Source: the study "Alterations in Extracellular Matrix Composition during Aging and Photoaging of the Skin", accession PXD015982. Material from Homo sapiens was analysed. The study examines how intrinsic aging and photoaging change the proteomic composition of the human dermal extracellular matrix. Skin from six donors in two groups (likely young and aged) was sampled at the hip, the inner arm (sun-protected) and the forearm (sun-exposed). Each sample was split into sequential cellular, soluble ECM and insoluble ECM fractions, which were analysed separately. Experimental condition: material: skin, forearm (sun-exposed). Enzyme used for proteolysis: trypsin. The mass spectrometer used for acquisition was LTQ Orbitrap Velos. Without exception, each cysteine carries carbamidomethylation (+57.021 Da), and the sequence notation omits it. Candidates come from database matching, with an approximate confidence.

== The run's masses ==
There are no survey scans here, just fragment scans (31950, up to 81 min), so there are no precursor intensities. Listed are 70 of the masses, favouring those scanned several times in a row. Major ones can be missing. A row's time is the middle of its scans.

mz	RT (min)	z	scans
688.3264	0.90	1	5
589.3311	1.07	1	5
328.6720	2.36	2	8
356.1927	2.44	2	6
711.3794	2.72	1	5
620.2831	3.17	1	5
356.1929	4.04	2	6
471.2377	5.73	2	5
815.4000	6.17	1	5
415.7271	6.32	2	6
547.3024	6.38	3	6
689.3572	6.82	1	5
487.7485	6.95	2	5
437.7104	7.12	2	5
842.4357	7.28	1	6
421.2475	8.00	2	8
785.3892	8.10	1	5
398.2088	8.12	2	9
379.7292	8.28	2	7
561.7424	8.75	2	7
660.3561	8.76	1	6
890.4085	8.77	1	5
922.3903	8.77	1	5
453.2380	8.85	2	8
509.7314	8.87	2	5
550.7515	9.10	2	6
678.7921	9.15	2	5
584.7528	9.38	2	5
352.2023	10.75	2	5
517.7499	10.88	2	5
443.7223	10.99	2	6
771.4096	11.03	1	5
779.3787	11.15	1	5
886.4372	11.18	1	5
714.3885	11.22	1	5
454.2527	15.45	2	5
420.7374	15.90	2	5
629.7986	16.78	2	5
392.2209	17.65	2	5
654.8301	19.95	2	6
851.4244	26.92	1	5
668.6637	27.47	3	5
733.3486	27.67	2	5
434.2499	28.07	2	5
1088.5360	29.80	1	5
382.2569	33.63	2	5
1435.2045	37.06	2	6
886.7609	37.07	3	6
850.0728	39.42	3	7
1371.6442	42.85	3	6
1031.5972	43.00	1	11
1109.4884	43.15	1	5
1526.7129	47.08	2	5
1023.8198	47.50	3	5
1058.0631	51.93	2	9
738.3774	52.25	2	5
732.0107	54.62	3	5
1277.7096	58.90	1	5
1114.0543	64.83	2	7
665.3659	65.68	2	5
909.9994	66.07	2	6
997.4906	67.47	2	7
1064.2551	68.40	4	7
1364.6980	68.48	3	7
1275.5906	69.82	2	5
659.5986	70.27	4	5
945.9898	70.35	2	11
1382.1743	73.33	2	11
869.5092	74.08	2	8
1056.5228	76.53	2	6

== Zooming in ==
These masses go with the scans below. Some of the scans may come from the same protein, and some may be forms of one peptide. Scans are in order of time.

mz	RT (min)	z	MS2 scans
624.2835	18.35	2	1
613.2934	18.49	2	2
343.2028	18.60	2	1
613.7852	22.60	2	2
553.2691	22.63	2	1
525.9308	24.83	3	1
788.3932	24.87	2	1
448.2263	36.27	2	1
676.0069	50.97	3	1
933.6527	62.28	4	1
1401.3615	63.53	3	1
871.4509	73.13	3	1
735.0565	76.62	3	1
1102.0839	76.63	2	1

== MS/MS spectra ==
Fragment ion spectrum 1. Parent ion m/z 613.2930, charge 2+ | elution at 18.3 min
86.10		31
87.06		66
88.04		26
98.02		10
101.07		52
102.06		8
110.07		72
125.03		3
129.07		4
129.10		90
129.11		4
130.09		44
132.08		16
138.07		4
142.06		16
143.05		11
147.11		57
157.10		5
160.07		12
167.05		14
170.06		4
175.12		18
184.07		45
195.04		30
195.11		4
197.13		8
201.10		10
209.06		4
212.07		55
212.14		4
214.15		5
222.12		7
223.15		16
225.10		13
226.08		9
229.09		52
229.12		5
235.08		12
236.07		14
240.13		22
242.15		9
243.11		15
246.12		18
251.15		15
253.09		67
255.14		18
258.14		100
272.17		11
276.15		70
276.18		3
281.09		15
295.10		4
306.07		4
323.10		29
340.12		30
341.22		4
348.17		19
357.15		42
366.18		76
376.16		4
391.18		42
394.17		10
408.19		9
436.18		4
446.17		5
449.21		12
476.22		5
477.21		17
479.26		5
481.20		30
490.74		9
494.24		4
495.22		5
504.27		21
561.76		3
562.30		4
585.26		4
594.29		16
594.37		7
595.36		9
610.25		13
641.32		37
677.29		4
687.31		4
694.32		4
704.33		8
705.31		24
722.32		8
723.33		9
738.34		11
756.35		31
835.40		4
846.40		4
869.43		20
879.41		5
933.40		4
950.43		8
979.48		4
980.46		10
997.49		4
Hits: {"NNQIDHIDEK": 0.99}
Peak annotations: 147.11 y1, 276.15 y2, 391.18 y3, 504.27 y4, 641.32 y5, 756.35 y6, 869.43 y7, 997.49 y8, 229.09 b2, 357.15 b3, 585.26 b5, 722.32 b6, 835.40 b7, 950.43 b8, 129.10 y1-H2O, 130.09 y1-NH3, 258.14 y2-H2O, 738.34 y6-H2O, 979.48 y8-H2O, 980.46 y8-NH3, 490.74 y8-NH3²⁺, 212.07 b2-NH3, 340.12 b3-NH3, 933.40 b8-NH3, 87.06 a1, 201.10 a2, 694.32 a6, 214.15 int QI-CO, 223.15 int HI-CO, 225.10 int DH-CO, 242.15 int QI, 243.11 int NQ, 251.15 int HI, 253.09 int DH, 366.18 int IDH, 479.26 int IDHI, 481.20 int DHID, 495.22 int HIDE, 86.10 immonium L/I, 88.04 immonium D, 101.07 immonium Q, 102.06 immonium E, 110.07 immonium H

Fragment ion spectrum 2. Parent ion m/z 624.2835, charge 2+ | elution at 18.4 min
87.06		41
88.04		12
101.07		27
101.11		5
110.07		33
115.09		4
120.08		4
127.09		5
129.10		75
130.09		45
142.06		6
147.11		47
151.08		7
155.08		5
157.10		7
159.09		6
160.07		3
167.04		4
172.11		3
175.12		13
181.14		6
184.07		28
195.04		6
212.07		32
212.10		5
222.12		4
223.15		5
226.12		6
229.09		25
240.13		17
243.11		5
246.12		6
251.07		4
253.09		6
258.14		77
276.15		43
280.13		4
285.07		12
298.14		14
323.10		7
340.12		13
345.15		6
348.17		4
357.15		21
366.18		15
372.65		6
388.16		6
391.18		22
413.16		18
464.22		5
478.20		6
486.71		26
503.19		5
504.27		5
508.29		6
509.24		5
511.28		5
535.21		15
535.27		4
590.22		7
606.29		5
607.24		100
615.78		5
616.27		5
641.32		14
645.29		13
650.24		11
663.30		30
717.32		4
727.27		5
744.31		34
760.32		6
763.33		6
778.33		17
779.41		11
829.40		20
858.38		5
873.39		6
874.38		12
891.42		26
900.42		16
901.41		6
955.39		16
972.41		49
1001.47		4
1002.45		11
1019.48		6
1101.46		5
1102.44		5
Compared with scan 1, the neutral mass is about 21.98 Da heavier. The peaks in common include that scan's b2, b3, y1, y2, y3, y4 and y5. Moved by the same mass: that scan's b5 to 607.24, b6 to 744.31, b8 to 972.41, y6 to 778.33, y7 to 891.42.
Hits: {"NNQIDHIDEK, carrying a sodium ion in place of a proton (+21.982 Da) at an undetermined site": 0.90}
Peak annotations: 147.11 y1, 276.15 y2, 391.18 y3, 504.27 y4, 641.32 y5, 778.33 y6, 891.42 y7, 1019.48 y8, 229.09 b2, 357.15 b3, 607.24 b5, 744.31 b6, 372.65 b6²⁺, 972.41 b8, 486.71 b8²⁺, 1101.46 b9, 129.10 y1-H2O, 130.09 y1-NH3, 258.14 y2-H2O, 760.32 y6-H2O, 874.38 y7-NH3, 1001.47 y8-H2O, 1002.45 y8-NH3, 212.07 b2-NH3, 340.12 b3-NH3, 590.22 b5-NH3, 727.27 b6-NH3, 955.39 b8-NH3, 478.20 b8-NH3²⁺, 87.06 a1, 615.78 prec-NH3²⁺, 243.11 int NQ, 366.18 int HID, 388.16 int ID[Cation:Na]H, 503.19 int D[Cation:Na]HID, 88.04 immonium D, 101.07 immonium Q, 101.11 immonium K, 110.07 immonium H

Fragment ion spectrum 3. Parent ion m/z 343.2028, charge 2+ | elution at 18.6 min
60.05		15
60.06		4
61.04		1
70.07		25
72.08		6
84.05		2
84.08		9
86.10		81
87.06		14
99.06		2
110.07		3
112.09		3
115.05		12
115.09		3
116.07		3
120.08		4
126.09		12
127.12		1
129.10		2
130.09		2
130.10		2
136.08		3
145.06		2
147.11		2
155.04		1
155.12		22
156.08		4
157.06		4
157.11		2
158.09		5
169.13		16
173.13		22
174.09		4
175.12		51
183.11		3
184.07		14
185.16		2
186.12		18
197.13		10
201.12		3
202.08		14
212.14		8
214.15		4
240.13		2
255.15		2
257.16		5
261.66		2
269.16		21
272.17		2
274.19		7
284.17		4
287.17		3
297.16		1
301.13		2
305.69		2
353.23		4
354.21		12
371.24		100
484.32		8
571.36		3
Hits: {"GGSLPVR": 0.95}
Peak annotations: 175.12 y1, 274.19 y2, 371.24 y3, 484.32 y4, 571.36 y5, 115.05 b2, 202.08 b3, 157.11 y1-H2O, 158.09 y1-NH3, 257.16 y2-NH3, 353.23 y3-H2O, 354.21 y3-NH3, 305.69 y6-H2O²⁺, 184.07 b3-H2O, 297.16 b4-H2O, 87.06 a2, 174.09 a3, 145.06 int GS, 169.13 int PV-CO, 173.13 int SL-CO, 183.11 int SL-H2O, 197.13 int PV, 201.12 int SL, 60.05 immonium S, 70.07 immonium P, 72.08 immonium V, 86.10 immonium L/I, 112.09 immonium R-NH3

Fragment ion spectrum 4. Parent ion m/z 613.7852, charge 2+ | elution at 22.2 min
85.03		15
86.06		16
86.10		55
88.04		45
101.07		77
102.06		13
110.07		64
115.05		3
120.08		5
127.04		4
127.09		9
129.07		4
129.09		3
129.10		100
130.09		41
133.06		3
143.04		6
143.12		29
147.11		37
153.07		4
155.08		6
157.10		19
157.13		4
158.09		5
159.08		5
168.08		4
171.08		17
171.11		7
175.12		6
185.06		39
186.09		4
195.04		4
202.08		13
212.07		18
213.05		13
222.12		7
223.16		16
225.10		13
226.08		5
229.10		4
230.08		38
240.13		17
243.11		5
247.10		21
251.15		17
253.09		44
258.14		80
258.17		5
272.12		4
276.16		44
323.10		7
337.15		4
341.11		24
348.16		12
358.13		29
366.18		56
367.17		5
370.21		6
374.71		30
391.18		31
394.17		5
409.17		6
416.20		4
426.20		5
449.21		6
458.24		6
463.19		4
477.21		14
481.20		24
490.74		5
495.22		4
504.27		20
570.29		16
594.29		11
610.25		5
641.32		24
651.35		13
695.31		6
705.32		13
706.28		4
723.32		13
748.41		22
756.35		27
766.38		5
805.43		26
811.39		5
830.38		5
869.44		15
Compared with scan 1, this peptide measures about 0.98 Da heavier. Recurring here: scan 1's y1, y2, y3, y4, y5, y6 and y7. Moved by the same mass: scan 1's b2 to 230.08, b3 to 358.13, b6 to 723.32.
Hits: {"NN[Deamidated]QIDHIDEK": 0.70, "N[Deamidated]NQIDHIDEK": 0.25}
Peak annotations, assuming the first: 147.11 y1, 276.16 y2, 391.18 y3, 504.27 y4, 641.32 y5, 756.35 y6, 869.44 y7, 230.08 b2, 358.13 b3, 723.32 b6, 129.10 y1-H2O, 130.09 y1-NH3, 258.14 y2-H2O, 490.74 y8-NH3²⁺, 212.07 b2-H2O, 213.05 b2-NH3, 341.11 b3-NH3, 706.28 b6-NH3, 202.08 a2, 695.31 a6, 366.18 int IDH, 481.20 int DHID, 495.22 int HIDE, 86.10 immonium L/I, 88.04 immonium D, 101.07 immonium Q, 102.06 immonium E, 110.07 immonium H

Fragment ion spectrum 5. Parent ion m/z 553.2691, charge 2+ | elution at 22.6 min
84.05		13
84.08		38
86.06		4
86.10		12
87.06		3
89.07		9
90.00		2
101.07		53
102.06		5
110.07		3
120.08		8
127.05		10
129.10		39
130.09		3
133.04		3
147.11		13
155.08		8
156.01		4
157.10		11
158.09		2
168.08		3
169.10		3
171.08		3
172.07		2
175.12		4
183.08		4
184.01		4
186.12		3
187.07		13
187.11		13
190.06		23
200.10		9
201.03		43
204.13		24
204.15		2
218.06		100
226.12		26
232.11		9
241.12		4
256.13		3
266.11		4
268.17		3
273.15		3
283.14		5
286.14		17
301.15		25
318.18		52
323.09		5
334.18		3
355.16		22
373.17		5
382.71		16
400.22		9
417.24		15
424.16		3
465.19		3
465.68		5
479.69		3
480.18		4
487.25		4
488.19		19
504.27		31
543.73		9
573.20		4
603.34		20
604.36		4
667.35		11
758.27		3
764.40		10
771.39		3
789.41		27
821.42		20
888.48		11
Hits: {"GCVGEVSVNGK": 0.99}
Peak annotations: 147.11 y1, 204.13 y2, 318.18 y3, 417.24 y4, 504.27 y5, 603.34 y6, 789.41 y8, 888.48 y9, 218.06 b2, 129.10 y1-H2O, 130.09 y1-NH3, 186.12 y2-H2O, 187.11 y2-NH3, 301.15 y3-NH3, 400.22 y4-NH3, 487.25 y5-NH3, 771.39 y8-H2O, 190.06 a2, 157.10 int VG, 172.07 int NG, 187.07 int GE, 286.14 int VGE, 373.17 int GEVS, 84.05 immonium E-H2O, 84.08 immonium K-NH3, 87.06 immonium N, 102.06 immonium E, 133.04 immonium C(cam)

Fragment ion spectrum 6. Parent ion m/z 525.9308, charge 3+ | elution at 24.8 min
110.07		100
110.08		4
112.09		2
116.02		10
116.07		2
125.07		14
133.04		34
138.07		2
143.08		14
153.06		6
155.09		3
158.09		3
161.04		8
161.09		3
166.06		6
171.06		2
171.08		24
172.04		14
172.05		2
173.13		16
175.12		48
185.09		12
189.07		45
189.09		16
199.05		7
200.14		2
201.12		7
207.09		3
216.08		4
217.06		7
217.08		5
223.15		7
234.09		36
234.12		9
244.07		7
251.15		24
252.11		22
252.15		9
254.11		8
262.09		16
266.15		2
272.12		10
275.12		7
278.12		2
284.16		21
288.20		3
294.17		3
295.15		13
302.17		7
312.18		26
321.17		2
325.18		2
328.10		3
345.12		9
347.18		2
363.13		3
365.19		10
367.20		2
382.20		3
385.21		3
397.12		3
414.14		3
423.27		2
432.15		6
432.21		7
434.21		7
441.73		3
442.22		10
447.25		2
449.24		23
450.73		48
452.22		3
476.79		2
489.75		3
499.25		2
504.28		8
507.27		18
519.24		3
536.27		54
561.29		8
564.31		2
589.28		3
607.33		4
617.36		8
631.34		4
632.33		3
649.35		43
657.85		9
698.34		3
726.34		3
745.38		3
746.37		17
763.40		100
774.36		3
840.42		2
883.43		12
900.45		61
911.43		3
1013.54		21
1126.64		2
Hits: {"CTTSILHNLSHHR": 0.99}
Peak annotations: 175.12 y1, 312.18 y2, 449.24 y3, 536.27 y4, 649.35 y5, 325.18 y5²⁺, 763.40 y6, 382.20 y6²⁺, 900.45 y7, 450.73 y7²⁺, 1013.54 y8, 507.27 y8²⁺, 607.33 y10²⁺, 657.85 y11²⁺, 262.09 b2, 363.13 b3, 158.09 y1-NH3, 294.17 y2-H2O, 295.15 y2-NH3, 432.21 y3-NH3, 519.24 y4-NH3, 631.34 y5-H2O, 745.38 y6-H2O, 746.37 y6-NH3, 883.43 y7-NH3, 441.73 y7-H2O²⁺, 442.22 y7-NH3²⁺, 244.07 b2-H2O, 345.12 b3-H2O, 432.15 b4-H2O, 133.04 a1, 234.09 a2, 161.09 int TS-CO, 171.08 int TS-H2O, 173.13 int SI-CO, 189.09 int TS, 201.12 int SI, 223.15 int LH-CO, 251.15 int LH, 252.11 int HN, 275.12 int HH, 284.16 int TSI-H2O, 302.17 int TSI, 365.19 int LHN, 452.22 int HNLS, 110.07 immonium H, 112.09 immonium R-NH3

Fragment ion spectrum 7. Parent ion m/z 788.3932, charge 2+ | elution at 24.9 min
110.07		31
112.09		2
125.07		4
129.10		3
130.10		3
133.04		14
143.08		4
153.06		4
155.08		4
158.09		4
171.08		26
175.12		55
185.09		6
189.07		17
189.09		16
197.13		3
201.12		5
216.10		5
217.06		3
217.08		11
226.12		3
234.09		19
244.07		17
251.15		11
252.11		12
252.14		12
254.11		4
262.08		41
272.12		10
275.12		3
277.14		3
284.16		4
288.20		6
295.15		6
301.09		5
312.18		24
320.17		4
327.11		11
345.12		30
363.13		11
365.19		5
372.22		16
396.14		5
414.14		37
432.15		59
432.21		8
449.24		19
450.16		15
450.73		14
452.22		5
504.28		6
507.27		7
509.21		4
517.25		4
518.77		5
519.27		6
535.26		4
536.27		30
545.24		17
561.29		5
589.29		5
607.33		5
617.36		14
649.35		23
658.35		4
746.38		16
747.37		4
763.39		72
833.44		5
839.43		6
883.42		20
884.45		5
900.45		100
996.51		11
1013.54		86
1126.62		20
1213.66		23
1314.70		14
The same neutral mass as scan 6, at another charge and at about the same time. The peaks in common include that scan's y4, y5, y6, y7, y7²⁺, y8, y8²⁺ and y10²⁺.
Hits: {"CTTSILHNLSHHR": 0.99}
Peak annotations: 175.12 y1, 312.18 y2, 449.24 y3, 536.27 y4, 649.35 y5, 763.39 y6, 900.45 y7, 450.73 y7²⁺, 1013.54 y8, 507.27 y8²⁺, 1126.62 y9, 1213.66 y10, 607.33 y10²⁺, 1314.70 y11, 262.08 b2, 363.13 b3, 450.16 b4, 158.09 y1-NH3, 295.15 y2-NH3, 432.21 y3-NH3, 746.38 y6-NH3, 883.42 y7-NH3, 996.51 y8-NH3, 244.07 b2-H2O, 345.12 b3-H2O, 432.15 b4-H2O, 545.24 b5-H2O, 133.04 a1, 234.09 a2, 171.08 int TS-H2O, 189.09 int TS, 201.12 int SI, 251.15 int LH, 252.11 int HN, 275.12 int HH, 365.19 int LHN, 452.22 int HNLS, 110.07 immonium H, 112.09 immonium R-NH3

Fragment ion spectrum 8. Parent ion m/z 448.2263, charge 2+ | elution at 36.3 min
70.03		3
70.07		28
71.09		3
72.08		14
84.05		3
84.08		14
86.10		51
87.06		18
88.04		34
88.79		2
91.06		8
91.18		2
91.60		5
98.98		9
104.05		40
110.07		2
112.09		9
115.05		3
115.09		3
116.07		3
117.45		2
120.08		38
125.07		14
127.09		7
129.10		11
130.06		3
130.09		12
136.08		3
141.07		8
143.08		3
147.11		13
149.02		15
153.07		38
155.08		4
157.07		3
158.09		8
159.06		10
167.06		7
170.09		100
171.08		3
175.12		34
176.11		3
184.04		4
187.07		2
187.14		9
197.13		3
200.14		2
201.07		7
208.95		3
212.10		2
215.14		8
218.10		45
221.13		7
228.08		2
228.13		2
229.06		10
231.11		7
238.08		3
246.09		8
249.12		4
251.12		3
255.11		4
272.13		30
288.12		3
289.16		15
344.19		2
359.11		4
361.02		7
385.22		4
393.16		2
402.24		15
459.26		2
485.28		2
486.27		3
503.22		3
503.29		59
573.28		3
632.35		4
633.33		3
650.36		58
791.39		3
Hits: {"NMFTINR": 0.99}
Peak annotations: 175.12 y1, 289.16 y2, 402.24 y3, 503.29 y4, 650.36 y5, 246.09 b2, 393.16 b3, 158.09 y1-NH3, 272.13 y2-NH3, 385.22 y3-NH3, 485.28 y4-H2O, 486.27 y4-NH3, 632.35 y5-H2O, 633.33 y5-NH3, 228.08 b2-H2O, 229.06 b2-NH3, 87.06 a1, 218.10 a2, 187.14 int TI-CO, 197.13 int TI-H2O, 200.14 int IN-CO, 215.14 int TI, 221.13 int FT-CO, 228.13 int IN, 231.11 int FT-H2O, 249.12 int FT, 86.10 immonium L/I, 104.05 immonium M, 112.09 immonium R-NH3, 120.08 immonium F

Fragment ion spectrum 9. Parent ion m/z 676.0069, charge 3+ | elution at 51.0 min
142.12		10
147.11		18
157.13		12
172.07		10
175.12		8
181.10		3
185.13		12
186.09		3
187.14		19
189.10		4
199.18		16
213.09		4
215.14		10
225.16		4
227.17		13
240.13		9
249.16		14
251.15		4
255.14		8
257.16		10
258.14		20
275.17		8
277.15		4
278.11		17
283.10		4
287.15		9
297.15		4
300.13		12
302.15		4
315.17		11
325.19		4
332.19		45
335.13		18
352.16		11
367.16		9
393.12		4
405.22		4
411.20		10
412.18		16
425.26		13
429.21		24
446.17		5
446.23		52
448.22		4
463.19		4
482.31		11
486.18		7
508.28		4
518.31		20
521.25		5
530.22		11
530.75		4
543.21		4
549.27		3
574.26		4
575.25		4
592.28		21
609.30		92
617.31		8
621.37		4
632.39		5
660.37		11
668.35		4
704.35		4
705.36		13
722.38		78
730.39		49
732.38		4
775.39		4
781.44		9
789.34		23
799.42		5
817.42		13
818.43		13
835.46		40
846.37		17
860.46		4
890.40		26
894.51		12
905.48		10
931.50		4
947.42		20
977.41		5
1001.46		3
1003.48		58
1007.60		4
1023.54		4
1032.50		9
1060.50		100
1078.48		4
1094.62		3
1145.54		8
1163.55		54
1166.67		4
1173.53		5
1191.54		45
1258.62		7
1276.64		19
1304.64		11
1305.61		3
Hits: {"ITFRPDSADGMLLYNGQK": 0.99}
Peak annotations: 147.11 y1, 275.17 y2, 332.19 y3, 446.23 y4, 609.30 y5, 722.38 y6, 835.46 y7, 1023.54 y9, 215.14 b2, 518.31 b4, 730.39 b6, 817.42 b7, 1003.48 b9, 1060.50 b10, 530.75 b10²⁺, 1191.54 b11, 1304.64 b12, 257.16 y2-H2O, 258.14 y2-NH3, 315.17 y3-NH3, 429.21 y4-NH3, 705.36 y6-NH3, 818.43 y7-NH3, 799.42 b7-H2O, 1173.53 b11-H2O, 187.14 a2, 1163.55 a11, 1276.64 a12, 172.07 int NG, 186.09 int GQ, 199.18 int LL-CO, 213.09 int PD, 227.17 int LL, 249.16 int LY-CO, 277.15 int LY, 278.11 int YN, 300.13 int NGQ, 302.15 int GML, 335.13 int YNG, 405.22 int TFR, 448.22 int LYNG, 463.19 int YNGQ, 486.18 int PDSAD

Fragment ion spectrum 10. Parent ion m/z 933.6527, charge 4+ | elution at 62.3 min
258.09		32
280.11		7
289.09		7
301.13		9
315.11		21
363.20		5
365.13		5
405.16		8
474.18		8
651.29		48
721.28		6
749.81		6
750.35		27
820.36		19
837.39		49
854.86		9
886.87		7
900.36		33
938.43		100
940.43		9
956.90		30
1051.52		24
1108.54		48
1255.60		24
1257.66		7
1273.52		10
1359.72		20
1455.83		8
Hits: {"GPCPDGHFYLEHSAACLPCFCFGITSVCQSTR": 0.90}
Peak annotations: 363.20 y3, 651.29 y5, 750.35 y6, 837.39 y7, 938.43 y8, 1051.52 y9, 1108.54 y10, 1255.60 y11, 315.11 b3, 721.28 b7, 1273.52 b11, 820.36 b15²⁺, 900.36 b16²⁺, 956.90 b17²⁺, 258.09 int PC, 289.09 int CQ, 365.13 int CFG, 405.16 int PCF

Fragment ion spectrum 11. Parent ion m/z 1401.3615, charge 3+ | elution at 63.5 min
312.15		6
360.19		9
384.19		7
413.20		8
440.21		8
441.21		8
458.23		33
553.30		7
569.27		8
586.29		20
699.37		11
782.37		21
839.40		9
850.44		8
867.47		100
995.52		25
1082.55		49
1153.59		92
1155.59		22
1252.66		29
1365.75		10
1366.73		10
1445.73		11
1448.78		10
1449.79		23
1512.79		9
Hits: {"YTLSYTAGPQGSPLSDPDVQITGNNIM[Oxidation]LVASQPALQGPER": 0.90}
Peak annotations: 458.23 y4, 586.29 y5, 699.37 y6, 867.47 y8, 995.52 y9, 1082.55 y10, 1153.59 y11, 1252.66 y12, 1365.75 y13, 1512.79 y14, 384.19 y3-NH3, 441.21 y4-NH3, 569.27 y5-NH3, 850.44 y8-NH3, 1448.78 y14-CH4SO, 360.19 b3-H2O, 782.37 b7-H2O, 839.40 b8-H2O, 312.15 int PDV, 413.20 int PLSD, 440.21 int PDVQ, 553.30 int PDVQI

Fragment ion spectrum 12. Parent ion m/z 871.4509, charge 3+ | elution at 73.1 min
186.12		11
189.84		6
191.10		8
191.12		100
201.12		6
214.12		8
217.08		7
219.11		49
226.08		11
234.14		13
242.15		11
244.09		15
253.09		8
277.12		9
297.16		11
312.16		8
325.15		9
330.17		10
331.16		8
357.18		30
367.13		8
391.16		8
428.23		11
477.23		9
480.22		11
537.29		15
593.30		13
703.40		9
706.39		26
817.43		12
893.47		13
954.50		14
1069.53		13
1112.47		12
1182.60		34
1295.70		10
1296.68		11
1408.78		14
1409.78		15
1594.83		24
Hits: {"AFENVTDLQWLILDHNLLENSK": 0.99}
Peak annotations: 234.14 y2, 477.23 y4, 703.40 y6, 817.43 y7, 954.50 y8, 1069.53 y9, 1182.60 y10, 1295.70 y11, 1408.78 y12, 1594.83 y13, 219.11 b2, 331.16 y3-NH3, 191.12 a2, 186.12 int NV-CO, 201.12 int VT, 214.12 int NV, 217.08 int TD, 226.08 int EN-H2O, 242.15 int LQ, 244.09 int EN, 253.09 int DH, 277.12 int FE, 312.16 int TDL-H2O, 330.17 int TDL, 357.18 int DLQ, 367.13 int DHN, 391.16 int FEN, 428.23 int LQW, 480.22 int LDHN, 1409.78 y12 iso1

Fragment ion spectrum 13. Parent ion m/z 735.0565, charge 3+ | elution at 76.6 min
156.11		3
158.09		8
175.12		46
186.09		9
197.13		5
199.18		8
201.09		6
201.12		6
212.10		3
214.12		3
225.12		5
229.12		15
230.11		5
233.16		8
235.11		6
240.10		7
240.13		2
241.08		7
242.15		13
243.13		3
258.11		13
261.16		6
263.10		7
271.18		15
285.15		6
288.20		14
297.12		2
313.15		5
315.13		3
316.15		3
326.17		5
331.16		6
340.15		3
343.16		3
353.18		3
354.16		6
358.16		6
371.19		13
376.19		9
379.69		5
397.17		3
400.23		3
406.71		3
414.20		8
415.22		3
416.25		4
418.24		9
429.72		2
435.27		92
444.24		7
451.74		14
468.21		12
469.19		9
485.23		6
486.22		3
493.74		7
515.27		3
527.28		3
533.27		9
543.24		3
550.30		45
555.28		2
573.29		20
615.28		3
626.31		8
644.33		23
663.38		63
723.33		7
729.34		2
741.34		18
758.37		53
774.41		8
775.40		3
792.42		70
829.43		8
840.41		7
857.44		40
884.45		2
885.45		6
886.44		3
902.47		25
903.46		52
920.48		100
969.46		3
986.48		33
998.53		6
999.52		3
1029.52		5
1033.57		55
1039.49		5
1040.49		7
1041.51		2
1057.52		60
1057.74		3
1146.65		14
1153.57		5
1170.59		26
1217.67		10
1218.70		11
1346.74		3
Hits: {"KSDLEANVEALIQEIDFLR": 0.99}
Peak annotations: 175.12 y1, 288.20 y2, 435.27 y3, 550.30 y4, 663.38 y5, 792.42 y6, 920.48 y7, 1033.57 y8, 1146.65 y9, 1346.74 y11, 331.16 b3, 444.24 b4, 573.29 b5, 644.33 b6, 758.37 b7, 379.69 b7²⁺, 857.44 b8, 986.48 b9, 493.74 b9²⁺, 1057.52 b10, 1170.59 b11, 158.09 y1-NH3, 271.18 y2-NH3, 418.24 y3-NH3, 533.27 y4-NH3, 774.41 y6-H2O, 775.40 y6-NH3, 902.47 y7-H2O, 903.46 y7-NH3, 451.74 y7-H2O²⁺, 1029.52 y18-NH3²⁺, 313.15 b3-H2O, 555.28 b5-H2O, 626.31 b6-H2O, 741.34 b7-NH3, 840.41 b8-NH3, 969.46 b9-NH3, 485.23 b9-NH3²⁺, 1040.49 b10-NH3, 1153.57 b11-NH3, 829.43 a8, 186.09 int AN, 201.09 int EA, 201.12 int DL-CO, 214.12 int NV, 225.12 int LE-H2O, 229.12 int DL, 230.11 int QE-CO, 233.16 int FL-CO, 235.11 int DF-CO, 240.10 int QE-H2O, 242.15 int IQ, 243.13 int LE, 258.11 int QE, 261.16 int FL, 263.10 int DF, 285.15 int ANV, 297.12 int EAN-H2O, 315.13 int EAN, 316.15 int SDL, 340.15 int DLE-H2O, 343.16 int NVE, 353.18 int IQE-H2O, 358.16 int DLE, 371.19 int IQE, 376.19 int IDF, 414.20 int EANV, 486.22 int QEID

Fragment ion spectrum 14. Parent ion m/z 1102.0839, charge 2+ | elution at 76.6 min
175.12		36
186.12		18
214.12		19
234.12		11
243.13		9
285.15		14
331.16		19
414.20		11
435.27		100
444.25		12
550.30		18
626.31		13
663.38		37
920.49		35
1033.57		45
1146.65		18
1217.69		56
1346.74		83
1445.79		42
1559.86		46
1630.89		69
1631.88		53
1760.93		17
Same neutral mass as scan 13, in a different charge state and at about the same time. The peaks in common include that scan's y1, y3, y4, y5, y7, y8, y9 and y11.
Hits: {"KSDLEANVEALIQEIDFLR": 0.99}
Peak annotations: 175.12 y1, 435.27 y3, 550.30 y4, 663.38 y5, 920.49 y7, 1033.57 y8, 1146.65 y9, 1217.69 y10, 1346.74 y11, 1445.79 y12, 1559.86 y13, 1630.89 y14, 331.16 b3, 444.25 b4, 626.31 b6-H2O, 186.12 int NV-CO, 214.12 int NV, 243.13 int LE, 285.15 int ANV, 414.20 int EANV

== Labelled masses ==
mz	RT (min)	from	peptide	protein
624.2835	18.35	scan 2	NNQIDHIDEK with a sodium ion in place of a proton (+21.982 Da); the site is not settled	LUM
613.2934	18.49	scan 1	NNQIDHIDEK	LUM
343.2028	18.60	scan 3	GGSLPVR	HSPG2
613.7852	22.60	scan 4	NN[Deamidated]QIDHIDEK (site uncertain)	LUM
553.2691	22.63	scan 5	GCVGEVSVNGK	HSPG2
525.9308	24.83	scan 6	CTTSILHNLSHHR	JUP
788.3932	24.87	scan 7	CTTSILHNLSHHR	JUP
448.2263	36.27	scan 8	NMFTINR	CDH1
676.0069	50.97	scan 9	ITFRPDSADGMLLYNGQK	HSPG2
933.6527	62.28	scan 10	GPCPDGHFYLEHSAACLPCFCFGITSVCQSTR	HSPG2
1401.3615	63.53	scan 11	YTLSYTAGPQGSPLSDPDVQITGNNIM[Oxidation]LVASQPALQGPER	HSPG2
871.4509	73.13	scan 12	AFENVTDLQWLILDHNLLENSK	LUM
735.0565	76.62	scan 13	KSDLEANVEALIQEIDFLR	KRT86 (or a close relative)
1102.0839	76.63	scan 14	KSDLEANVEALIQEIDFLR	KRT86 (or a close relative)

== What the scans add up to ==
- Scans 1, 2, 4 and 12: 2 peptides of Lumican (LUM, P51884). These scans cover residues 75-106 of its 338 residues.
- Scans 3, 5, 9, 10 and 11: 5 peptides of Basement membrane-specific heparan sulfate proteoglycan core protein (HSPG2, P98160). These scans cover residues 503-534, 1417-1456, 2378-2384, 3690-3707 and 4075-4085 of its 4391 residues.